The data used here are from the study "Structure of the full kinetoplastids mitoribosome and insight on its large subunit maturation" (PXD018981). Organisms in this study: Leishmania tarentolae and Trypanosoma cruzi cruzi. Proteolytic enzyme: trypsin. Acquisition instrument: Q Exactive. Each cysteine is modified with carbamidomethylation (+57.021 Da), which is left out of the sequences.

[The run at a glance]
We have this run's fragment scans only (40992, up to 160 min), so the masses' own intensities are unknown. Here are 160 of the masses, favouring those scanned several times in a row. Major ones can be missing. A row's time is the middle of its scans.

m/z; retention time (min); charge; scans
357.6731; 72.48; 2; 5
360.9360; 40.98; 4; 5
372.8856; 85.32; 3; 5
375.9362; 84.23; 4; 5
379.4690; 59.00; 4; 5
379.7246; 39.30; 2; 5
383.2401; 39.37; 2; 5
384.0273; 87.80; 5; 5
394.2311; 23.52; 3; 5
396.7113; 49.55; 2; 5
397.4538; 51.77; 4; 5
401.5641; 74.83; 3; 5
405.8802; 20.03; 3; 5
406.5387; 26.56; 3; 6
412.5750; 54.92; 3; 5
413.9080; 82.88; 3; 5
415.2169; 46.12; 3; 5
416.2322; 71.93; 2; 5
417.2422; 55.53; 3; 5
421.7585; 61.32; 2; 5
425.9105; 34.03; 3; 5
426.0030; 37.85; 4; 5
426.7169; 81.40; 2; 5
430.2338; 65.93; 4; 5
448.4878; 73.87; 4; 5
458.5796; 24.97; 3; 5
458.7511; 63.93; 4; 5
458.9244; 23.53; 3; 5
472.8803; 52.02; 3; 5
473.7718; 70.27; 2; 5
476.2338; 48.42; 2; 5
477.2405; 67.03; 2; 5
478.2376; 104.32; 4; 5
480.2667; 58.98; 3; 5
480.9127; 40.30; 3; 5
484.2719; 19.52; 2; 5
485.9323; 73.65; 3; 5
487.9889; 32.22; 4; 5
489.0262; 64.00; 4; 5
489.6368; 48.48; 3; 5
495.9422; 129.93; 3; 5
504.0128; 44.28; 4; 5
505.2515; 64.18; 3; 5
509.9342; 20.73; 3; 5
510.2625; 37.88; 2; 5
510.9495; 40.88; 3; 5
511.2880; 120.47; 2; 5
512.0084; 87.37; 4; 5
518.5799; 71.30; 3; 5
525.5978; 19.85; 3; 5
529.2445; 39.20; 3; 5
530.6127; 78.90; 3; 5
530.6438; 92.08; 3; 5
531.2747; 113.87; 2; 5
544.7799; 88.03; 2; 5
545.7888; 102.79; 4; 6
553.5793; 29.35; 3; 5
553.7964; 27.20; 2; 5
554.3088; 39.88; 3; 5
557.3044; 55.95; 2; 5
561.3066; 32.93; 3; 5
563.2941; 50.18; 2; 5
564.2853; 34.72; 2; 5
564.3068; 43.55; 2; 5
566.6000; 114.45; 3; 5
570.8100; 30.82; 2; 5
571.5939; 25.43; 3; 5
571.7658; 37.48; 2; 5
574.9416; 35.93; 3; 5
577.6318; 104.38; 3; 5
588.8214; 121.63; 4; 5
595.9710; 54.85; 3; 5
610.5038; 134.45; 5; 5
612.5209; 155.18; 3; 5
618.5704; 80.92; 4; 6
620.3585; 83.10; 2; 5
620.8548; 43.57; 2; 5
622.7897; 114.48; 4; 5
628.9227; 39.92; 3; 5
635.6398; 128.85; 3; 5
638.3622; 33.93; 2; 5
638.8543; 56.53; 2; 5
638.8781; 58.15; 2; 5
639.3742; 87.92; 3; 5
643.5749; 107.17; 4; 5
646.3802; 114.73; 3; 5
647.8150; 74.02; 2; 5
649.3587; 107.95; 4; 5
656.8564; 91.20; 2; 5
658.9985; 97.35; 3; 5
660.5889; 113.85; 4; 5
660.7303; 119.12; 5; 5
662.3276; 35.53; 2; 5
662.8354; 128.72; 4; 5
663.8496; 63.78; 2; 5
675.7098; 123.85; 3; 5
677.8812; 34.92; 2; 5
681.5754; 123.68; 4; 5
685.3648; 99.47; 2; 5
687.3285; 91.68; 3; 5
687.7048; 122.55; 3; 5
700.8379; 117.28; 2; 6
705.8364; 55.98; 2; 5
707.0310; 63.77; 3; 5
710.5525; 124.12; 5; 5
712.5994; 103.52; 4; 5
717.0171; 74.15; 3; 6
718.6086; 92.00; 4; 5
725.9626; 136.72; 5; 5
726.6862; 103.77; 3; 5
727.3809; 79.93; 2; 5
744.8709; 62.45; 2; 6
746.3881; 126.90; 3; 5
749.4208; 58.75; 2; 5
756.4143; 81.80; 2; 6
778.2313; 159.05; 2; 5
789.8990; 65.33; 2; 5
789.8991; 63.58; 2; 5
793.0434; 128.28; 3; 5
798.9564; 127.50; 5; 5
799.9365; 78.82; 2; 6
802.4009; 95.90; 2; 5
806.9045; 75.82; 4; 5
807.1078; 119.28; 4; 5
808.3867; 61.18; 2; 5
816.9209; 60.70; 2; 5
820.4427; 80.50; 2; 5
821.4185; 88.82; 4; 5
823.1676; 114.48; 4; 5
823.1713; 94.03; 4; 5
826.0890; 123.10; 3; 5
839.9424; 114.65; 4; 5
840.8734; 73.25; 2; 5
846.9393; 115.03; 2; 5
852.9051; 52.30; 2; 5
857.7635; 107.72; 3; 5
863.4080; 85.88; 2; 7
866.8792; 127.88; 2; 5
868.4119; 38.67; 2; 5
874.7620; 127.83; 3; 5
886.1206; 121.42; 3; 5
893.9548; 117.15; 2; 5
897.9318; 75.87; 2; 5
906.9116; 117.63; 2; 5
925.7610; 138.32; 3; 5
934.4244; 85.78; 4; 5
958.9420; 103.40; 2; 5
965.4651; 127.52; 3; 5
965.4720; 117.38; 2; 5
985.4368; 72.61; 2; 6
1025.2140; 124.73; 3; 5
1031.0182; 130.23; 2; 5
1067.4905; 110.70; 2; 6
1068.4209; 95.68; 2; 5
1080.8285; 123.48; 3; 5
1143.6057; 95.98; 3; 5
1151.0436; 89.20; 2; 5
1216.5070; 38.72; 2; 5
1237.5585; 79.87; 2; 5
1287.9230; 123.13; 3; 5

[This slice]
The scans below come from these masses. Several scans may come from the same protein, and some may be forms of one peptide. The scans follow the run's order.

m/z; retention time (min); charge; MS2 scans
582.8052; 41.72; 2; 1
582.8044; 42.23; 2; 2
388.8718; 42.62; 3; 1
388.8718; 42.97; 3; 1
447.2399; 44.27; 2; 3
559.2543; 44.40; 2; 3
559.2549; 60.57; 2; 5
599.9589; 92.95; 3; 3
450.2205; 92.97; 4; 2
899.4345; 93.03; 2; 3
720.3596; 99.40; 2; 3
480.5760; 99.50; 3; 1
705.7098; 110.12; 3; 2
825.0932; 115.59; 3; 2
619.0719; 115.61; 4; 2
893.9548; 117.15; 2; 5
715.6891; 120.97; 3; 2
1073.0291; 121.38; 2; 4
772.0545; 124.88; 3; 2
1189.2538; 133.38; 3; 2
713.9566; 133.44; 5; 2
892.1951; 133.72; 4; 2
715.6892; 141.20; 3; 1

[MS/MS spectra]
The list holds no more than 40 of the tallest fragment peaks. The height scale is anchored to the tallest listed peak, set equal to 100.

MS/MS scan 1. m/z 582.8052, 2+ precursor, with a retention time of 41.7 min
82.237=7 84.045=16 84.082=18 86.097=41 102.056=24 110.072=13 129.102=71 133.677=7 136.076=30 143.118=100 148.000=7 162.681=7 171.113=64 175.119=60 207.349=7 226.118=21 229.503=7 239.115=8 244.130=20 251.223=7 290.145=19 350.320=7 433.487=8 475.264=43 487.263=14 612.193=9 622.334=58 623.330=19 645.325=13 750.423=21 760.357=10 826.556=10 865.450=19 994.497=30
Interpretation: GLEDKFGKDR
Confidence in the match: 99%
Competing matches: n/a
Explained peaks:
- Imm-E-H2O, 84.045
- Imm-K-NH3, 84.082
- Imm-L/I, 86.097
- Imm-E, 102.056
- a2, 143.118
- b2, 171.113
- y1, 175.119
- internal-DK, 244.130
- y2, 290.145
- y4, 475.264
- y5, 622.334
- y6, 750.423
- y7, 865.450
- y8, 994.497

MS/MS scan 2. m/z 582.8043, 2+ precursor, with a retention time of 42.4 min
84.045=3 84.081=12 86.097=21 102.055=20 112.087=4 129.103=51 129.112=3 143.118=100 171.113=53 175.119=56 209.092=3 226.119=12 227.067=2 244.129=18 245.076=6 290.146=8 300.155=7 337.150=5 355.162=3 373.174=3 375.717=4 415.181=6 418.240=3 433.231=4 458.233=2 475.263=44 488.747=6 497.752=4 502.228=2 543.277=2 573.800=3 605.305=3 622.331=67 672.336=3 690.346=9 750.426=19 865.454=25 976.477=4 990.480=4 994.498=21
Same precursor as scan 1. The peaks in common include that scan's b2, y1, y2, y4, y5, y6, y7 and y8.
Interpretation: GLEDKFGKDR
Confidence in the match: 99%
Competing matches: n/a
Explained peaks:
- Imm-E-H2O, 84.045
- Imm-K-NH3, 84.081
- Imm-L/I, 86.097
- Imm-E, 102.055
- Imm-R-NH3, 112.087
- Imm-R, 129.112
- a2, 143.118
- b2, 171.113
- y1, 175.119
- internal-ED-H2O, 227.067
- internal-DK, 244.129
- internal-ED, 245.076
- y2, 290.146
- b3, 300.155
- internal-EDK-H2O, 355.162
- internal-EDK, 373.174
- y6 2+, 375.717
- b4, 415.181
- y3, 418.240
- y7 2+, 433.231
- y4-NH3, 458.233
- y4, 475.263
- y8-H2O 2+, 488.747
- y8 2+, 497.752
- b5, 543.277
- precursor-H2O 2+, 573.800
- y5-NH3, 605.305
- y5, 622.331
- b6-H2O, 672.336
- b6, 690.346
- y6, 750.426
- y7, 865.454
- y8-H2O, 976.477
- y8, 994.498

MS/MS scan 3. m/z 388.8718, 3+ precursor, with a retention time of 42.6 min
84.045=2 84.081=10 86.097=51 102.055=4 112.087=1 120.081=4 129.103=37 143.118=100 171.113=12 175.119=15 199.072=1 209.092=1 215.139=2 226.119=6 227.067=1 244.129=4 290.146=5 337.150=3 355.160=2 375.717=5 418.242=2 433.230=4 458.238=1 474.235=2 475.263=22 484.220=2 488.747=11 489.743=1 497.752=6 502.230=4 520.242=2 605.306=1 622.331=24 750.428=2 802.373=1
The same neutral mass as scan 2, at another charge and at about the same time. Shared peaks include that scan's y2, y3, y4, y5, y6, y6 2+, y7 2+ and y8 2+.
Interpretation: GLEDKFGKDR
Confidence in the match: 99%
Competing matches: n/a
Explained peaks:
- Imm-E-H2O, 84.045
- Imm-K-NH3, 84.081
- Imm-L/I, 86.097
- Imm-E, 102.055
- Imm-R-NH3, 112.087
- Imm-F, 120.081
- a2, 143.118
- b2, 171.113
- y1, 175.119
- internal-DK, 244.129
- y2, 290.146
- y6 2+, 375.717
- y3, 418.242
- y7 2+, 433.230
- y4-NH3, 458.238
- y4, 475.263
- y8-H2O 2+, 488.747
- y8 2+, 497.752
- internal-EDKF, 520.242
- y5-NH3, 605.306
- y5, 622.331
- y6, 750.428

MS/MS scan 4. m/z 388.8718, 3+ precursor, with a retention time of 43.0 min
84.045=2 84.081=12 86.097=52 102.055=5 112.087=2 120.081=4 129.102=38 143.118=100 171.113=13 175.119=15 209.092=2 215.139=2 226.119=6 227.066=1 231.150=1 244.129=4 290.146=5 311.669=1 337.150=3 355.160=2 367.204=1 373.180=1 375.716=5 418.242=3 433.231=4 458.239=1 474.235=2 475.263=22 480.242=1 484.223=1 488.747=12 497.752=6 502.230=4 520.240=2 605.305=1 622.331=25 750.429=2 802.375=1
Same precursor as scan 3 and at about the same time. Shared peaks include scan 3's y2, y3, y4, y5, y6, y6 2+, y7 2+ and y8 2+.
Interpretation: GLEDKFGKDR
Confidence in the match: 99%
Competing matches: n/a
Explained peaks:
- Imm-E-H2O, 84.045
- Imm-K-NH3, 84.081
- Imm-L/I, 86.097
- Imm-E, 102.055
- Imm-R-NH3, 112.087
- Imm-F, 120.081
- a2, 143.118
- b2, 171.113
- y1, 175.119
- internal-DK, 244.129
- y2, 290.146
- y5 2+, 311.669
- y6-NH3 2+, 367.204
- y6 2+, 375.716
- y3, 418.242
- y7 2+, 433.231
- y4-NH3, 458.239
- y4, 475.263
- y8-H2O 2+, 488.747
- y8 2+, 497.752
- internal-EDKF, 520.240
- y5-NH3, 605.305
- y5, 622.331
- y6, 750.429

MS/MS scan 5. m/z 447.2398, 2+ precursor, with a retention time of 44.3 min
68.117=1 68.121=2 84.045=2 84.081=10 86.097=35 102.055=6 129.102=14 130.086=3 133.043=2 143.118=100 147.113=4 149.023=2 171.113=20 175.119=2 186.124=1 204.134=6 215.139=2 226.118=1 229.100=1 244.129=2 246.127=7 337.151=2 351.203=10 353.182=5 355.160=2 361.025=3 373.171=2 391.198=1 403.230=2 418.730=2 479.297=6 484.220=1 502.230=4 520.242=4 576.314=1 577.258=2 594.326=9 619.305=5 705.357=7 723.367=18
Compared with scan 3, the neutral mass is about 271.13 Da lighter. Shared peaks include scan 3's b2. Shifted by that mass: scan 3's y3 to 147.113 (y1 here), y4 to 204.134 (y2 here), y5 to 351.203 (y3 here), y6 to 479.297 (y4 here).
Interpretation: GLEDKFGK
Confidence in the match: 99%
Competing matches: n/a
Explained peaks:
- Imm-E-H2O, 84.045
- Imm-K-NH3, 84.081
- Imm-L/I, 86.097
- Imm-E, 102.055
- y1-H2O, 129.102
- y1-NH3, 130.086
- a2, 143.118
- y1, 147.113
- b2, 171.113
- y2-H2O, 186.124
- y2, 204.134
- internal-DK, 244.129
- y3, 351.203
- y6-H2O 2+, 353.182
- internal-EDK-H2O, 355.160
- internal-EDK, 373.171
- internal-DKF, 391.198
- y7 2+, 418.730
- y4, 479.297
- internal-EDKF, 520.242
- y5-H2O, 576.314
- y5, 594.326
- y6-H2O, 705.357
- y6, 723.367

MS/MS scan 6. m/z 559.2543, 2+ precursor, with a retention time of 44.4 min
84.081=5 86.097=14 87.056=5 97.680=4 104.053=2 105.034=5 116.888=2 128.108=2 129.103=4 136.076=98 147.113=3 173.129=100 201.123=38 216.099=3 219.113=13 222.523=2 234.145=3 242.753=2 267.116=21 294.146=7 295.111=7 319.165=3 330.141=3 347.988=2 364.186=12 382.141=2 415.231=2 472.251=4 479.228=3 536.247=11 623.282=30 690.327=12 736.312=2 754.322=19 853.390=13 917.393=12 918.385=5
Interpretation: SLYMSGGQM[Oxidation]K
Confidence in the match: 99%
Competing matches: n/a
Explained peaks:
- Imm-K-NH3, 84.081
- Imm-L/I, 86.097
- Imm-M, 104.053
- y1-H2O, 129.103
- Imm-Y, 136.076
- y1, 147.113
- a2, 173.129
- b2, 201.123
- internal-YM-CO, 267.116
- y2, 294.146
- internal-YM, 295.111
- internal-SGGQ, 330.141
- b3, 364.186
- internal-YMS, 382.141
- y4-CH4SO, 415.231
- y5-CH4SO, 472.251
- y4, 479.228
- y5, 536.247
- y6, 623.282
- y7-CH4SO, 690.327
- y7-H2O, 736.312
- y7, 754.322
- y8-CH4SO, 853.390
- y8, 917.393

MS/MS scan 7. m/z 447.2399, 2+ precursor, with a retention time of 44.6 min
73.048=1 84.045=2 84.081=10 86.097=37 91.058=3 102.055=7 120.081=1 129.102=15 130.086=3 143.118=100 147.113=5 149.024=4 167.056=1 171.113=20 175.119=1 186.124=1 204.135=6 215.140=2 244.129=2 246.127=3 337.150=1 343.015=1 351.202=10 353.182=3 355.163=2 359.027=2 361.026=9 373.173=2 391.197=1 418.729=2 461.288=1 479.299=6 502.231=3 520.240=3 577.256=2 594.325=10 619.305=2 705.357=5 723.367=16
Same precursor as scan 5 and at about the same time. Shared peaks include that scan's b2, y1, y2, y3, y4, y5, y6 and y7 2+.
Interpretation: GLEDKFGK
Confidence in the match: 99%
Competing matches: n/a
Explained peaks:
- Imm-E-H2O, 84.045
- Imm-K-NH3, 84.081
- Imm-L/I, 86.097
- Imm-E, 102.055
- Imm-F, 120.081
- y1-H2O, 129.102
- y1-NH3, 130.086
- a2, 143.118
- y1, 147.113
- b2, 171.113
- y2-H2O, 186.124
- y2, 204.135
- internal-DK, 244.129
- y3, 351.202
- y6-H2O 2+, 353.182
- internal-EDK-H2O, 355.163
- internal-EDK, 373.173
- internal-DKF, 391.197
- y7 2+, 418.729
- y4-H2O, 461.288
- y4, 479.299
- internal-EDKF, 520.240
- y5, 594.325
- y6-H2O, 705.357
- y6, 723.367

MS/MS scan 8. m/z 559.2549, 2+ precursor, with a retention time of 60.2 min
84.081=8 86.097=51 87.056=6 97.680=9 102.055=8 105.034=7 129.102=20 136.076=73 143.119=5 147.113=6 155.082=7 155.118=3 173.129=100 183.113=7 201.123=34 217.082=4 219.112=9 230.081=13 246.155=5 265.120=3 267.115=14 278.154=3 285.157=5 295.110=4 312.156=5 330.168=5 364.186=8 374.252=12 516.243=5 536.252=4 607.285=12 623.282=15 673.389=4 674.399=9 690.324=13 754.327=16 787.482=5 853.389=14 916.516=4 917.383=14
The same precursor as scan 6, but 16 min later. The peaks in common include scan 6's b2, b3, y1, y5, y6, y7 and y8.
Interpretation: SLYMSGGQM[Oxidation]K
Confidence in the match: 90%
Competing matches: SLYM[Oxidation]SGGQMK [10%]
The site of the modification is ambiguous.
Explained peaks, assuming the first:
- Imm-K-NH3, 84.081
- Imm-L/I, 86.097
- y1-H2O, 129.102
- Imm-Y, 136.076
- y1, 147.113
- a2, 173.129
- b2-H2O, 183.113
- b2, 201.123
- internal-YM-CO, 267.115
- internal-YM, 295.110
- b3, 364.186
- y5, 536.252
- y6, 623.282
- y7-CH4SO, 690.324
- y7, 754.327
- y8-CH4SO, 853.389
- y8, 917.383

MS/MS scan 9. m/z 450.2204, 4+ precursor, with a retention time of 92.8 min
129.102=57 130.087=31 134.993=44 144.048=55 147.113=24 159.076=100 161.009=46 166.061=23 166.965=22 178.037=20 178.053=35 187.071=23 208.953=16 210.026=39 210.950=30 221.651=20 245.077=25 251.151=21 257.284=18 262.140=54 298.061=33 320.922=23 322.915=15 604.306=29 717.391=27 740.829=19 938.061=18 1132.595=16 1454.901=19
Interpretation: DAIHSALDEELARDDK
Confidence in the match: 90%
Competing matches: n/a
Explained peaks:
- y1-H2O, 129.102
- y1-NH3, 130.087
- y1, 147.113
- a2, 159.076
- b2, 187.071
- y2, 262.140
- y5, 604.306
- y6, 717.391

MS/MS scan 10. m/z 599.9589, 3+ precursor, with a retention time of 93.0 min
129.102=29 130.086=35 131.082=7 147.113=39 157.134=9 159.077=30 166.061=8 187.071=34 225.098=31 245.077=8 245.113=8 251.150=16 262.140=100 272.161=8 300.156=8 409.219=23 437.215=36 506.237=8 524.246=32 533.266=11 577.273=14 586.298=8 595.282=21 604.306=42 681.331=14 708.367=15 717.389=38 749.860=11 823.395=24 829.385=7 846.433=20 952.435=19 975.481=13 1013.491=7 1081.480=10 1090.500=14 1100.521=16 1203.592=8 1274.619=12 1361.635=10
The same neutral mass as scan 9, at another charge and at about the same time. Recurring here: scan 9's b2, y1, y2, y5 and y6.
Interpretation: DAIHSALDEELARDDK
Confidence in the match: 99%
Competing matches: n/a
Explained peaks:
- y1-H2O, 129.102
- y1-NH3, 130.086
- y1, 147.113
- a2, 159.077
- b2, 187.071
- internal-HS, 225.098
- internal-DE, 245.077
- y2-NH3, 245.113
- internal-IH, 251.150
- y2, 262.140
- a3, 272.161
- b3, 300.156
- a4, 409.219
- b4, 437.215
- b5-H2O, 506.237
- b5, 524.246
- y4, 533.266
- b6-H2O, 577.273
- y5-H2O, 586.298
- b6, 595.282
- y5, 604.306
- y12 2+, 681.331
- b7, 708.367
- y6, 717.389
- y13 2+, 749.860
- b8, 823.395
- y7, 846.433
- b9, 952.435
- y8, 975.481
- b10, 1081.480
- y9, 1090.500
- y10, 1203.592
- y11, 1274.619

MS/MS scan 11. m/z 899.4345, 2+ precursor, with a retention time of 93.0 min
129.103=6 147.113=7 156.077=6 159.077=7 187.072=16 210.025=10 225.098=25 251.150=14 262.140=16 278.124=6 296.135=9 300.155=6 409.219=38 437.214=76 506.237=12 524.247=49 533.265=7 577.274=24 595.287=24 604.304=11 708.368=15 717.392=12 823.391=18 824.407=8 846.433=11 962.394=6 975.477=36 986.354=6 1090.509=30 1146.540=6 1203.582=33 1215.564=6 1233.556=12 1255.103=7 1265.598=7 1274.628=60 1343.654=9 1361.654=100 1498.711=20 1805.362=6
The same neutral mass as scan 10, at another charge and at about the same time. The peaks in common include scan 10's y4, y5, y6, y7, y8, y9, y10 and y11.
Interpretation: DAIHSALDEELARDDK
Confidence in the match: 99%
Competing matches: n/a
Explained peaks:
- y1-H2O, 129.103
- y1, 147.113
- a2, 159.077
- b2, 187.072
- internal-HS, 225.098
- internal-IH, 251.150
- y2, 262.140
- internal-HSA-H2O, 278.124
- internal-HSA, 296.135
- b3, 300.155
- a4, 409.219
- b4, 437.214
- b5-H2O, 506.237
- b5, 524.247
- y4, 533.265
- b6-H2O, 577.274
- b6, 595.287
- y5, 604.304
- b7, 708.368
- y6, 717.392
- b8, 823.391
- y7, 846.433
- y8, 975.477
- y9, 1090.509
- y10, 1203.582
- b12, 1265.598
- y11, 1274.628
- y12-H2O, 1343.654
- y12, 1361.654
- y13, 1498.711

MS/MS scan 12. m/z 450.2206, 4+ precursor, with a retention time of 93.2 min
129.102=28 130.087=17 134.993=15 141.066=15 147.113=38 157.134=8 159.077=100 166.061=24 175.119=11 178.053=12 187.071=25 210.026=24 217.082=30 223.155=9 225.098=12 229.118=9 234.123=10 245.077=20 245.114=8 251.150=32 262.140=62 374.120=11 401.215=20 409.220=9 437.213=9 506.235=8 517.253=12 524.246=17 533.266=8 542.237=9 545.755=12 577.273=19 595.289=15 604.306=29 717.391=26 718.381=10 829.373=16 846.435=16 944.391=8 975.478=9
Same precursor as scan 9 and at about the same time. The peaks in common include scan 9's b2, y1, y2, y5 and y6.
Interpretation: DAIHSALDEELARDDK
Confidence in the match: 99%
Competing matches: n/a
Explained peaks:
- y1-H2O, 129.102
- y1-NH3, 130.087
- y1, 147.113
- a2, 159.077
- b2, 187.071
- internal-DE-CO, 217.082
- internal-IH-CO, 223.155
- internal-HS, 225.098
- internal-LD, 229.118
- internal-DE, 245.077
- y2-NH3, 245.114
- internal-IH, 251.150
- y2, 262.140
- internal-DEE, 374.120
- a4, 409.220
- b4, 437.213
- b5-H2O, 506.235
- b5, 524.246
- y4, 533.266
- y9 2+, 545.755
- b6-H2O, 577.273
- b6, 595.289
- y5, 604.306
- y6, 717.391
- y7, 846.435
- y8, 975.478

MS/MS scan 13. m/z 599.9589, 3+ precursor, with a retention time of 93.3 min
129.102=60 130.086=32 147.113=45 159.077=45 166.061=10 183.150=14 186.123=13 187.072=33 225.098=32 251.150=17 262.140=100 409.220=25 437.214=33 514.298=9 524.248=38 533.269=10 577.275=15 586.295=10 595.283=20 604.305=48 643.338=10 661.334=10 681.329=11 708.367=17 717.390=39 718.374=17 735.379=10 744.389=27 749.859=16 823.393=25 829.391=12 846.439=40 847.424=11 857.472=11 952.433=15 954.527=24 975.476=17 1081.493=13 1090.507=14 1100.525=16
Same precursor as scan 10 and at about the same time. The peaks in common include that scan's y4, y5, y6, y7, y8, y9, y12 2+ and y13 2+.
Interpretation: DAIHSALDEELARDDK
Confidence in the match: 99%
Competing matches: n/a
Explained peaks:
- y1-H2O, 129.102
- y1-NH3, 130.086
- y1, 147.113
- a2, 159.077
- b2, 187.072
- internal-HS, 225.098
- internal-IH, 251.150
- y2, 262.140
- a4, 409.220
- b4, 437.214
- b5, 524.248
- y4, 533.269
- b6-H2O, 577.275
- y5-H2O, 586.295
- b6, 595.283
- y5, 604.305
- y12 2+, 681.329
- b7, 708.367
- y6, 717.390
- y13 2+, 749.859
- b8, 823.393
- y7, 846.439
- b9, 952.433
- y8, 975.476
- b10, 1081.493
- y9, 1090.507
Likely co-fragmented peptide: RLDFEGKPLTELPER, charge 3, m/z 600.66; its peaks: y4 514.298, y5 643.338, b5 661.334, y6 744.389, y7 857.472, y8 954.527

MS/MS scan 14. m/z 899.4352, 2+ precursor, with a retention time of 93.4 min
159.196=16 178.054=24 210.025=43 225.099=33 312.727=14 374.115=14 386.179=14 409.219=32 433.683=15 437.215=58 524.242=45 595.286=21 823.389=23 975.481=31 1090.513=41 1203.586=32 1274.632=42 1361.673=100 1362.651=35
Same neutral mass as scan 10, at another charge and at about the same time. The peaks in common include that scan's b4, b5, b6, b8, y8, y9, y10 and y11.
Interpretation: DAIHSALDEELARDDK
Confidence in the match: 90%
Competing matches: n/a
Explained peaks:
- internal-HS, 225.099
- a4, 409.219
- b4, 437.215
- b5, 524.242
- b6, 595.286
- b8, 823.389
- y8, 975.481
- y9, 1090.513
- y10, 1203.586
- y11, 1274.632
- y12, 1361.673

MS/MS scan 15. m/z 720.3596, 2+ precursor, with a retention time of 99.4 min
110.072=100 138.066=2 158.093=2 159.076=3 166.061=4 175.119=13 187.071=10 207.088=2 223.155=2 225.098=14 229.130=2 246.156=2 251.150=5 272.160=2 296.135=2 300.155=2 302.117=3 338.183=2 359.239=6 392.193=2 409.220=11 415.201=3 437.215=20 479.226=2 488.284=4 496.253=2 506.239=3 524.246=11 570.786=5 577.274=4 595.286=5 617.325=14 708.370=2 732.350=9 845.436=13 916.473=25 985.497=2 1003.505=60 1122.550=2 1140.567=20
Compared with scan 9, the neutral mass is about 358.15 Da lighter. The peaks in common include scan 9's b2. Moved by the same mass: scan 9's y5 to 246.156 (y2 here), y6 to 359.239 (y3 here).
Interpretation: DAIHSALDEELAR
Confidence in the match: 99%
Competing matches: n/a
Explained peaks:
- Imm-H, 110.072
- y1-NH3, 158.093
- a2, 159.076
- y1, 175.119
- b2, 187.071
- internal-HS-H2O, 207.088
- internal-IH-CO, 223.155
- internal-HS, 225.098
- y2-NH3, 229.130
- y2, 246.156
- internal-IH, 251.150
- a3, 272.160
- internal-HSA, 296.135
- b3, 300.155
- internal-IHS, 338.183
- y3, 359.239
- a4, 409.220
- b4, 437.215
- y4, 488.284
- a5, 496.253
- b5-H2O, 506.239
- b5, 524.246
- y10 2+, 570.786
- b6-H2O, 577.274
- b6, 595.286
- y5, 617.325
- b7, 708.370
- y6, 732.350
- y7, 845.436
- y8, 916.473
- y9-H2O, 985.497
- y9, 1003.505
- y10-H2O, 1122.550
- y10, 1140.567

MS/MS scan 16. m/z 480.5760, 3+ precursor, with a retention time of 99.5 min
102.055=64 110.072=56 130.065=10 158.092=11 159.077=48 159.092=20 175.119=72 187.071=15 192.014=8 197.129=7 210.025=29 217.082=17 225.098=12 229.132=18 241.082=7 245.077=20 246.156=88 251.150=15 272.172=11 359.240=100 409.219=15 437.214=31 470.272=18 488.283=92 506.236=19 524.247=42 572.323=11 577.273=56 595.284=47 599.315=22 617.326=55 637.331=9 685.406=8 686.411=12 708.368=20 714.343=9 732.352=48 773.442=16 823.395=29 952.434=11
Same neutral mass as scan 15, in a different charge state and at about the same time. Shared peaks include that scan's b6, b7, y1, y2, y3, y4, y5 and y6.
Interpretation: DAIHSALDEELAR
Confidence in the match: 99%
Competing matches: n/a
Explained peaks:
- Imm-E, 102.055
- Imm-H, 110.072
- y1-NH3, 158.092
- a2, 159.077
- y1, 175.119
- b2, 187.071
- internal-DE-CO, 217.082
- internal-HS, 225.098
- y2-NH3, 229.132
- internal-DE, 245.077
- y2, 246.156
- internal-IH, 251.150
- y3, 359.240
- a4, 409.219
- b4, 437.214
- y4-H2O, 470.272
- y4, 488.283
- b5-H2O, 506.236
- b5, 524.247
- b6-H2O, 577.273
- b6, 595.284
- y5-H2O, 599.315
- y5, 617.326
- b7, 708.368
- y6-H2O, 714.343
- y6, 732.352
- b8, 823.395
- b9, 952.434

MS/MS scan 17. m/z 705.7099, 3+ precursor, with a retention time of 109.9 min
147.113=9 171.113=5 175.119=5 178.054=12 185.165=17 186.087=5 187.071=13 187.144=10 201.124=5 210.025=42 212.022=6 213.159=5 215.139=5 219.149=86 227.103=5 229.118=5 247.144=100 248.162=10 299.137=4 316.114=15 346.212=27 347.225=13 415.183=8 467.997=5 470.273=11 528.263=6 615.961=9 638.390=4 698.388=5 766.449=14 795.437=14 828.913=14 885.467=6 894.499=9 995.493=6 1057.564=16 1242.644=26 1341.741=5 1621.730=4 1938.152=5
Interpretation: VFVIGEEVGQYQGAYKVTK
Confidence in the match: 99%
Competing matches: n/a
Explained peaks:
- y1, 147.113
- internal-IG, 171.113
- internal-VI-CO, 185.165
- internal-GQ, 186.087
- internal-GE, 187.071
- internal-VT, 201.124
- internal-VI, 213.159
- a2, 219.149
- internal-EV, 229.118
- b2, 247.144
- y2, 248.162
- internal-GEE, 316.114
- b3, 346.212
- y3, 347.225
- internal-GEEV, 415.183
- y5, 638.390
- y7, 766.449
- y15 2+, 828.913
- y16 2+, 885.467
- y8, 894.499
- y9, 1057.564
- y11, 1242.644
- y12, 1341.741

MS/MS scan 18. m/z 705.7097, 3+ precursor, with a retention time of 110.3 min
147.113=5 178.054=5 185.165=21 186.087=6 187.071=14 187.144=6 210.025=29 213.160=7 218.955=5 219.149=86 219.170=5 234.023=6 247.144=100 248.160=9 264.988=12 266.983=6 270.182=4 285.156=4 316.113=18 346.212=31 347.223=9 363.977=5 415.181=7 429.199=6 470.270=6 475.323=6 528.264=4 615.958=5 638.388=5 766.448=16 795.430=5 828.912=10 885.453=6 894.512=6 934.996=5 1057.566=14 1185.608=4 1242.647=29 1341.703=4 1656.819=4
Same precursor as scan 17 and at about the same time. The peaks in common include scan 17's y3, y5, y7, y8, y9, y11, y15 2+ and y16 2+.
Interpretation: VFVIGEEVGQYQGAYKVTK
Confidence in the match: 99%
Competing matches: n/a
Explained peaks:
- y1, 147.113
- internal-VI-CO, 185.165
- internal-GQ, 186.087
- internal-GE, 187.071
- internal-VI, 213.160
- a2, 219.149
- b2, 247.144
- y2, 248.160
- internal-VIG, 270.182
- internal-VGQ, 285.156
- internal-GEE, 316.113
- b3, 346.212
- y3, 347.223
- internal-GEEV, 415.181
- internal-IGEE, 429.199
- y4, 475.323
- y5, 638.388
- y7, 766.448
- y15 2+, 828.912
- y16 2+, 885.453
- y8, 894.512
- y17 2+, 934.996
- y9, 1057.566
- y10, 1185.608
- y11, 1242.647
- y12, 1341.703
- y15, 1656.819

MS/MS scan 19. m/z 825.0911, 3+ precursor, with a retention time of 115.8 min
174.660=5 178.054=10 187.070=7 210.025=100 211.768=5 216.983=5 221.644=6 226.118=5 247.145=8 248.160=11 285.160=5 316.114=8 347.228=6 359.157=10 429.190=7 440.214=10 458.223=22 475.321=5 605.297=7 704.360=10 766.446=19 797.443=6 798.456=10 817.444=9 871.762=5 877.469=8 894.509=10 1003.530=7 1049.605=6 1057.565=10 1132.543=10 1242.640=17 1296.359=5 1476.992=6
Compared with scan 17, the neutral mass is about 358.14 Da heavier. Shared peaks include that scan's y2, y3, y7, y8, y9 and y11. Shifted by that mass: that scan's b2 to 605.297 (b5 here), b3 to 704.360 (b6 here).
Interpretation: DDKVFVIGEEVGQYQGAYKVTK
Confidence in the match: 99%
Competing matches: n/a
Explained peaks:
- internal-GE, 187.070
- internal-VF, 247.145
- y2, 248.160
- internal-GEE, 316.114
- y3, 347.228
- b3, 359.157
- b4-H2O, 440.214
- b4, 458.223
- y4, 475.321
- b5, 605.297
- b6, 704.360
- y7, 766.446
- b7, 817.444
- y8-NH3, 877.469
- y8, 894.509
- y9, 1057.565
- b10, 1132.543
- y11, 1242.640

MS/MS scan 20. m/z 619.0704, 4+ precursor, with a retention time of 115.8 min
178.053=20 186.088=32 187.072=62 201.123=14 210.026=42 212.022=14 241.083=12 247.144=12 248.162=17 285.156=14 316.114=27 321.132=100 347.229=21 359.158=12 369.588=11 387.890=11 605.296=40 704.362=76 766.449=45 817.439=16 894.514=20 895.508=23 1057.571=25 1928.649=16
Same neutral mass as scan 19, in a different charge state and at about the same time. Recurring here: that scan's b5, b6, b7, y2, y3, y7, y8 and y9.
Interpretation: DDKVFVIGEEVGQYQGAYKVTK
Confidence in the match: 90%
Competing matches: n/a
Explained peaks:
- y2, 248.162
- internal-VGQ, 285.156
- internal-GEE, 316.114
- y3, 347.229
- b3, 359.158
- b5, 605.296
- b6, 704.362
- y7, 766.449
- b7, 817.439
- y8, 894.514
- y9, 1057.571

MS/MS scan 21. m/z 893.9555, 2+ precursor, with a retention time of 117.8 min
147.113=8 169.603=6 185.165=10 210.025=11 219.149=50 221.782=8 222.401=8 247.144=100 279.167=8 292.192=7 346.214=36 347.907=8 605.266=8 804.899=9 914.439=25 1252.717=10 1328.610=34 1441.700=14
Relative to scan 18, the neutral mass is about 328.21 Da lighter. Recurring here: scan 18's b2, b3 and y1. Moved by the same mass: that scan's y11 to 914.439 (y8 here), y15 to 1328.610 (y12 here).
Interpretation: VFVIGEEVGQYQGAYK
Confidence in the match: 90%
Competing matches: n/a
Explained peaks:
- y1, 147.113
- a2, 219.149
- b2, 247.144
- b3, 346.214
- y8, 914.439
- y12, 1328.610
- y13, 1441.700

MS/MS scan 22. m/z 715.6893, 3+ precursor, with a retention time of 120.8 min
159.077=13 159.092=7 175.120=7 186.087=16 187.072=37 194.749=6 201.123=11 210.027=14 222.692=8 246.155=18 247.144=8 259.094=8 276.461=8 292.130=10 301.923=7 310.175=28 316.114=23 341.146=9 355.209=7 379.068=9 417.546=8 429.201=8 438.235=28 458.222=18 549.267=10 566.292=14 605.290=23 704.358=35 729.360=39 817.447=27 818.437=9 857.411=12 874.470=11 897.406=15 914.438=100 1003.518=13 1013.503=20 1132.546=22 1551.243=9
Relative to scan 19, the neutral mass is about 328.21 Da lighter. Recurring here: that scan's b4, b5, b6, b7 and b10. Shifted by that mass: that scan's y7 to 438.235 (y4 here), y8 to 566.292 (y5 here), y9 to 729.360 (y6 here), y11 to 914.438 (y8 here).
Interpretation: DDKVFVIGEEVGQYQGAYK
Confidence in the match: 99%
Competing matches: n/a
Explained peaks:
- internal-GE-CO, 159.077
- internal-GQ, 186.087
- internal-GE, 187.072
- internal-VF, 247.144
- internal-EE, 259.094
- internal-QY, 292.130
- y2, 310.175
- internal-GEE, 316.114
- b3-H2O, 341.146
- y4, 438.235
- b4, 458.222
- y5-NH3, 549.267
- y5, 566.292
- b5, 605.290
- b6, 704.358
- y6, 729.360
- b7, 817.447
- y7, 857.411
- b8, 874.470
- y8-NH3, 897.406
- y8, 914.438
- b9, 1003.518
- y9, 1013.503
- b10, 1132.546

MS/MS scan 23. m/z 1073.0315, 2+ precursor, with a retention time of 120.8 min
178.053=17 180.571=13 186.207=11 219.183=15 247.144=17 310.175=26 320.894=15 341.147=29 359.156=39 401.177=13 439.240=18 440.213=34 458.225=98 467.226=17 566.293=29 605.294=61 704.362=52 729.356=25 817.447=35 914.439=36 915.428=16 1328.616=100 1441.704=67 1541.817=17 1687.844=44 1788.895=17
The same neutral mass as scan 22, in a different charge state and at about the same time. The peaks in common include that scan's b4, b5, b6, b7, y2, y5, y6 and y8.
Interpretation: DDKVFVIGEEVGQYQGAYK
Confidence in the match: 99%
Competing matches: n/a
Explained peaks:
- internal-VF, 247.144
- y2, 310.175
- b3-H2O, 341.147
- b3, 359.156
- b4-H2O, 440.213
- b4, 458.225
- y5, 566.293
- b5, 605.294
- b6, 704.362
- y6, 729.356
- b7, 817.447
- y8, 914.439
- y12, 1328.616
- y13, 1441.704
- y15, 1687.844

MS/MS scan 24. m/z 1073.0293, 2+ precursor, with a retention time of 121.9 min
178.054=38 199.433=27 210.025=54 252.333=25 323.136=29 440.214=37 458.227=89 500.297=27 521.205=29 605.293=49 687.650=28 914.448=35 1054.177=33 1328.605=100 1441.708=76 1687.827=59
The same neutral mass as scan 22, in a different charge state. The peaks in common include scan 22's b4, b5 and y8.
Interpretation: DDKVFVIGEEVGQYQGAYK
Confidence in the match: 90%
Competing matches: n/a
Explained peaks:
- b4-H2O, 440.214
- b4, 458.227
- b5, 605.293
- y8, 914.448
- y12, 1328.605
- y13, 1441.708
- y15, 1687.827

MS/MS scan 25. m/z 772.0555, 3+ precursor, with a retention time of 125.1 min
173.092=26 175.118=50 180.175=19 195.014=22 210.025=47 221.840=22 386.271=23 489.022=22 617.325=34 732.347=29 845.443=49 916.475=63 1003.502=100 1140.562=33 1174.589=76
Against scan 16, this peptide measures about 874.44 Da heavier. Shared peaks include that scan's y1, y5 and y6.
Interpretation: ATTNMTVRDAIHSALDEELAR
Confidence in the match: 90%
Competing matches: n/a
Explained peaks:
- b2, 173.092
- y1, 175.118
- y5, 617.325
- y6, 732.347
- y7, 845.443
- y8, 916.475
- y9, 1003.502
- y10, 1140.562
- b11, 1174.589

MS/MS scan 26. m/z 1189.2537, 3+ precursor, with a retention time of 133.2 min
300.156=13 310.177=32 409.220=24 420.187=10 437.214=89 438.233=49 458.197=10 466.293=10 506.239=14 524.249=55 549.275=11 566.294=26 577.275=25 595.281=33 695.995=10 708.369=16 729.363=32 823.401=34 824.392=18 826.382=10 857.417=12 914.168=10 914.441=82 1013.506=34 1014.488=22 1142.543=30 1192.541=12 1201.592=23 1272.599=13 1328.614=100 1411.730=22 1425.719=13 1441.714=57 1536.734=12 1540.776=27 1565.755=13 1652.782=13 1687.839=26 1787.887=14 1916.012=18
Relative to scan 23, the neutral mass is about 1420.69 Da heavier. Shared peaks include that scan's y2, y5, y6, y8, y12, y13 and y15.
Interpretation: DAIHSALDEELARDDKVFVIGEEVGQYQGAYK
Confidence in the match: 99%
Competing matches: n/a
Explained peaks:
- b3, 300.156
- y2, 310.177
- a4, 409.220
- internal-QYQ, 420.187
- b4, 437.214
- y4, 438.233
- internal-ARDD, 458.197
- b5-H2O, 506.239
- b5, 524.249
- y5-NH3, 549.275
- y5, 566.294
- b6-H2O, 577.275
- b6, 595.281
- b7, 708.369
- y6, 729.363
- b8, 823.401
- b15 2+, 826.382
- y7, 857.417
- y8, 914.441
- y9, 1013.506
- y10, 1142.543
- y12, 1328.614
- y13, 1441.714
- b14, 1536.734
- y14, 1540.776
- y15, 1687.839

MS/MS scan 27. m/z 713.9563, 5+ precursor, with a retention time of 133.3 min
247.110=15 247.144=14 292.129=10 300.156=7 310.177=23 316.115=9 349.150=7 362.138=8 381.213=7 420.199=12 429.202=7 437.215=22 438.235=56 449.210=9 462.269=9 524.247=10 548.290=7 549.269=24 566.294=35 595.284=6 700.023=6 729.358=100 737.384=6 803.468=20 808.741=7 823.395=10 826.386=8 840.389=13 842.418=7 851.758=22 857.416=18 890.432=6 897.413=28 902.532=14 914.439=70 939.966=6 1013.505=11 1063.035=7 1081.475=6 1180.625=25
Same neutral mass as scan 26, in a different charge state and at about the same time. The peaks in common include scan 26's b15 2+, y2, y4, y5, y6, y7, y8 and y9.
Interpretation: DAIHSALDEELARDDKVFVIGEEVGQYQGAYK
Confidence in the match: 99%
Competing matches: n/a
Explained peaks:
- internal-VF, 247.144
- internal-QY, 292.129
- b3, 300.156
- y2, 310.177
- internal-GEE, 316.115
- internal-GQY, 349.150
- y3, 381.213
- internal-ALDE, 429.202
- b4, 437.215
- y4, 438.235
- y8-NH3 2+, 449.210
- b5, 524.247
- y5-NH3, 549.269
- y5, 566.294
- b6, 595.284
- y6, 729.358
- b22 3+, 808.741
- b8, 823.395
- b15 2+, 826.386
- y7-NH3, 840.389
- b23 3+, 851.758
- y7, 857.416
- b16 2+, 890.432
- y8-NH3, 897.413
- y8, 914.439
- b17 2+, 939.966
- y9, 1013.505
- b19 2+, 1063.035
- b10, 1081.475

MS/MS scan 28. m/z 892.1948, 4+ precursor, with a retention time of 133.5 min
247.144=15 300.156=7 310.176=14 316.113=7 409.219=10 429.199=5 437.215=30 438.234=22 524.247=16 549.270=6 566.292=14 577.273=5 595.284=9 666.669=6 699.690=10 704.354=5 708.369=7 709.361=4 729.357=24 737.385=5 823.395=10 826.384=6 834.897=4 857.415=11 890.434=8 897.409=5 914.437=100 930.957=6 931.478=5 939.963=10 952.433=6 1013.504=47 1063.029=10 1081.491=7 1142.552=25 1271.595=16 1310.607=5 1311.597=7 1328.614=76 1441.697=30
Same neutral mass as scan 27, in a different charge state and at about the same time. The peaks in common include scan 27's b19 2+, y2, y4, y5, y6, y7, y8 and y9.
Interpretation: DAIHSALDEELARDDKVFVIGEEVGQYQGAYK
Confidence in the match: 99%
Competing matches: n/a
Explained peaks:
- internal-VF, 247.144
- b3, 300.156
- y2, 310.176
- internal-GEE, 316.113
- a4, 409.219
- internal-ALDE, 429.199
- b4, 437.215
- y4, 438.234
- b5, 524.247
- y5-NH3, 549.270
- y5, 566.292
- b6-H2O, 577.273
- b6, 595.284
- b7, 708.369
- y6, 729.357
- b8, 823.395
- b15 2+, 826.384
- y7, 857.415
- b16 2+, 890.434
- y8-NH3, 897.409
- y8, 914.437
- b17-H2O 2+, 930.957
- b17 2+, 939.963
- b9, 952.433
- y9, 1013.504
- b19 2+, 1063.029
- y10, 1142.552
- y11, 1271.595
- y12-H2O, 1310.607
- y12-NH3, 1311.597
- y12, 1328.614
- y13, 1441.697

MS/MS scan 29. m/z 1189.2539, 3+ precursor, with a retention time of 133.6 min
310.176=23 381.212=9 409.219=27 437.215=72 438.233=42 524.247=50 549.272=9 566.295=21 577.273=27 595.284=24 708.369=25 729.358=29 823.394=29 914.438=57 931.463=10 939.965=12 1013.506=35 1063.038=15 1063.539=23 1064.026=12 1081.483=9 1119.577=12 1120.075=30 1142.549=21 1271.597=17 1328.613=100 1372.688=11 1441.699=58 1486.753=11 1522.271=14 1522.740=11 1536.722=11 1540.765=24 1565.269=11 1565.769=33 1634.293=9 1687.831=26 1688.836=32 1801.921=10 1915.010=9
Same precursor as scan 26 and at about the same time. Shared peaks include that scan's y6, y8, y9, y10, y12, y13, y14 and y15.
Interpretation: DAIHSALDEELARDDKVFVIGEEVGQYQGAYK
Confidence in the match: 99%
Competing matches: n/a
Explained peaks:
- y2, 310.176
- y3, 381.212
- a4, 409.219
- b4, 437.215
- y4, 438.233
- b5, 524.247
- y5-NH3, 549.272
- y5, 566.295
- b6-H2O, 577.273
- b6, 595.284
- b7, 708.369
- y6, 729.358
- b8, 823.394
- y8, 914.438
- b17 2+, 939.965
- y9, 1013.506
- b19 2+, 1063.038
- b19 2+ M+1, 1063.539
- y19-H2O 2+, 1064.026
- b10, 1081.483
- b20 2+, 1119.577
- b20 2+ M+1, 1120.075
- y10, 1142.549
- y11, 1271.597
- y12, 1328.613
- y13, 1441.699
- b14, 1536.722
- y14, 1540.765
- y28 2+, 1565.269
- y28 2+ M+1, 1565.769
- y15, 1687.831
- y15 M+1, 1688.836
- y17, 1915.010

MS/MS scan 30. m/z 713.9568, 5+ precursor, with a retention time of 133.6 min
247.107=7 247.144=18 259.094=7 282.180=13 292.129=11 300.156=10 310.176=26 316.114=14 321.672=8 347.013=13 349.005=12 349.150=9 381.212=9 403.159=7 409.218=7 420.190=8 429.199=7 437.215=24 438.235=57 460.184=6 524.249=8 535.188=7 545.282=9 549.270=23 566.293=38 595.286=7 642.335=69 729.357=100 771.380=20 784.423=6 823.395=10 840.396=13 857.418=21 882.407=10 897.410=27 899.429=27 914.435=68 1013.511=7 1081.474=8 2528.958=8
The same neutral mass as scan 28, in a different charge state and at about the same time. Shared peaks include scan 28's b8, y2, y4, y5, y6, y7, y8 and y9.
Interpretation: DAIHSALDEELARDDKVFVIGEEVGQYQGAYK
Confidence in the match: 90%
Competing matches: n/a
Explained peaks:
- internal-VF, 247.144
- internal-EE, 259.094
- internal-QY, 292.129
- b3, 300.156
- y2, 310.176
- internal-GEE, 316.114
- internal-GQY, 349.150
- y3, 381.212
- a4, 409.218
- internal-QYQ, 420.190
- internal-ALDE, 429.199
- b4, 437.215
- y4, 438.235
- b5, 524.249
- y5-NH3, 549.270
- y5, 566.293
- b6, 595.286
- y6, 729.357
- b8, 823.395
- y7-NH3, 840.396
- y7, 857.418
- y8-NH3, 897.410
- y8, 914.435
- y9, 1013.511
- b10, 1081.474

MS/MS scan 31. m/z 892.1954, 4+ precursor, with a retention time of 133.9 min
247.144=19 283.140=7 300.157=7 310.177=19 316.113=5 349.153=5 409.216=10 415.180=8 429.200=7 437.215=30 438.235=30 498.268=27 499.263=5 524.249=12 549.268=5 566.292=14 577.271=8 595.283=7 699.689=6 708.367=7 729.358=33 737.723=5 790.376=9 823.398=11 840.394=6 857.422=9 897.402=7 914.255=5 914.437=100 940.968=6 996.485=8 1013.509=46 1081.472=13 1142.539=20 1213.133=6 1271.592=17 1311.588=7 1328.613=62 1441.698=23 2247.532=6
Same precursor as scan 28 and at about the same time. The peaks in common include scan 28's y6, y7, y8, y9, y10, y11, y12 and y13.
Interpretation: DAIHSALDEELARDDKVFVIGEEVGQYQGAYK
Confidence in the match: 99%
Competing matches: n/a
Explained peaks:
- internal-VF, 247.144
- b3, 300.157
- y2, 310.177
- internal-GEE, 316.113
- internal-GQY, 349.153
- internal-GEEV, 415.180
- internal-ALDE, 429.200
- b4, 437.215
- y4, 438.235
- b5, 524.249
- y5-NH3, 549.268
- y5, 566.292
- b6-H2O, 577.271
- b6, 595.283
- b7, 708.367
- y6, 729.358
- b8, 823.398
- y7-NH3, 840.394
- y7, 857.422
- y8-NH3, 897.402
- y8, 914.437
- y9-NH3, 996.485
- y9, 1013.509
- b10, 1081.472
- y10, 1142.539
- y11, 1271.592
- y12-NH3, 1311.588
- y12, 1328.613
- y13, 1441.698

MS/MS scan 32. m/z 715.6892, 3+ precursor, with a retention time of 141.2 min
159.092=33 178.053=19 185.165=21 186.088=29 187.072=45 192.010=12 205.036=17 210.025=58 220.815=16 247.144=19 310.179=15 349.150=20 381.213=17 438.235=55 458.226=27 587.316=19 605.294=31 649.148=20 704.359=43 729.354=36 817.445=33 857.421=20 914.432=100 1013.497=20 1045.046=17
The same precursor as scan 22, but 20 min later. The peaks in common include that scan's b6, b7, y2, y4, y6, y7, y8 and y9.
Interpretation: DDKVFVIGEEVGQYQGAYK
Confidence in the match: 99%
Competing matches: n/a
Explained peaks:
- internal-GQ, 186.088
- internal-GE, 187.072
- internal-VF, 247.144
- y2, 310.179
- internal-GQY, 349.150
- y3, 381.213
- y4, 438.235
- b4, 458.226
- b5, 605.294
- b6, 704.359
- y6, 729.354
- b7, 817.445
- y7, 857.421
- y8, 914.432
- y9, 1013.497

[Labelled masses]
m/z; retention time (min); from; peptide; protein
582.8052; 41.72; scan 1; GLEDKFGKDR; Pyruvate dehydrogenase E1 component subunit beta (A0A640KP99)
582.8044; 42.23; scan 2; GLEDKFGKDR; Pyruvate dehydrogenase E1 component subunit beta (A0A640KP99)
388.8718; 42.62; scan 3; GLEDKFGKDR; Pyruvate dehydrogenase E1 component subunit beta (A0A640KP99)
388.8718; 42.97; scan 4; GLEDKFGKDR; Pyruvate dehydrogenase E1 component subunit beta (A0A640KP99)
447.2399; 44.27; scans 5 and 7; GLEDKFGK; Pyruvate dehydrogenase E1 component subunit beta (A0A640KP99)
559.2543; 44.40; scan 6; SLYMSGGQM[Oxidation]K; Pyruvate dehydrogenase E1 component subunit beta (A0A640KP99)
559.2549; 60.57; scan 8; SLYMSGGQM[Oxidation]K (site uncertain); Pyruvate dehydrogenase E1 component subunit beta (A0A640KP99)
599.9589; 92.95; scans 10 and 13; DAIHSALDEELARDDK; Pyruvate dehydrogenase E1 component subunit beta (A0A640KP99)
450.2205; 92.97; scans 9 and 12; DAIHSALDEELARDDK; Pyruvate dehydrogenase E1 component subunit beta (A0A640KP99)
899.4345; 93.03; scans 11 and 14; DAIHSALDEELARDDK; Pyruvate dehydrogenase E1 component subunit beta (A0A640KP99)
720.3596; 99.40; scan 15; DAIHSALDEELAR; Pyruvate dehydrogenase E1 component subunit beta (A0A640KP99)
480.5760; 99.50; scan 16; DAIHSALDEELAR; Pyruvate dehydrogenase E1 component subunit beta (A0A640KP99)
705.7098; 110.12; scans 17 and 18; VFVIGEEVGQYQGAYKVTK; Pyruvate dehydrogenase E1 component subunit beta (A0A640KP99)
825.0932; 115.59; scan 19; DDKVFVIGEEVGQYQGAYKVTK; Pyruvate dehydrogenase E1 component subunit beta (A0A640KP99)
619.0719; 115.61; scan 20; DDKVFVIGEEVGQYQGAYKVTK; Pyruvate dehydrogenase E1 component subunit beta (A0A640KP99)
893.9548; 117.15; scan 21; VFVIGEEVGQYQGAYK; Pyruvate dehydrogenase E1 component subunit beta (A0A640KP99)
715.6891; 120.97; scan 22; DDKVFVIGEEVGQYQGAYK; Pyruvate dehydrogenase E1 component subunit beta (A0A640KP99)
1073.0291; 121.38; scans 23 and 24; DDKVFVIGEEVGQYQGAYK; Pyruvate dehydrogenase E1 component subunit beta (A0A640KP99)
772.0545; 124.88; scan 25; ATTNMTVRDAIHSALDEELAR; Pyruvate dehydrogenase E1 component subunit beta (A0A640KP99)
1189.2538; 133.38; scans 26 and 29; DAIHSALDEELARDDKVFVIGEEVGQYQGAYK; Pyruvate dehydrogenase E1 component subunit beta (A0A640KP99)
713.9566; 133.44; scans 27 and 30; DAIHSALDEELARDDKVFVIGEEVGQYQGAYK; Pyruvate dehydrogenase E1 component subunit beta (A0A640KP99)
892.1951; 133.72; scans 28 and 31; DAIHSALDEELARDDKVFVIGEEVGQYQGAYK; Pyruvate dehydrogenase E1 component subunit beta (A0A640KP99)
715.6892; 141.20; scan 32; DDKVFVIGEEVGQYQGAYK; Pyruvate dehydrogenase E1 component subunit beta (A0A640KP99)

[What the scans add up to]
- Scans 1, 2, 3, 4, 5, 6, 7, 8, 9, 10, 11, 12, 13, 14, 15, 16, 17, 18, 19, 20, 21, 22, 23, 24, 25, 26, 27, 28, 29, 30, 31 and 32: 11 peptides of Pyruvate dehydrogenase E1 component subunit beta (LtaPh_2518000, A0A640KP99). These scans cover residues 21-73 and 122-131 of its 350 residues.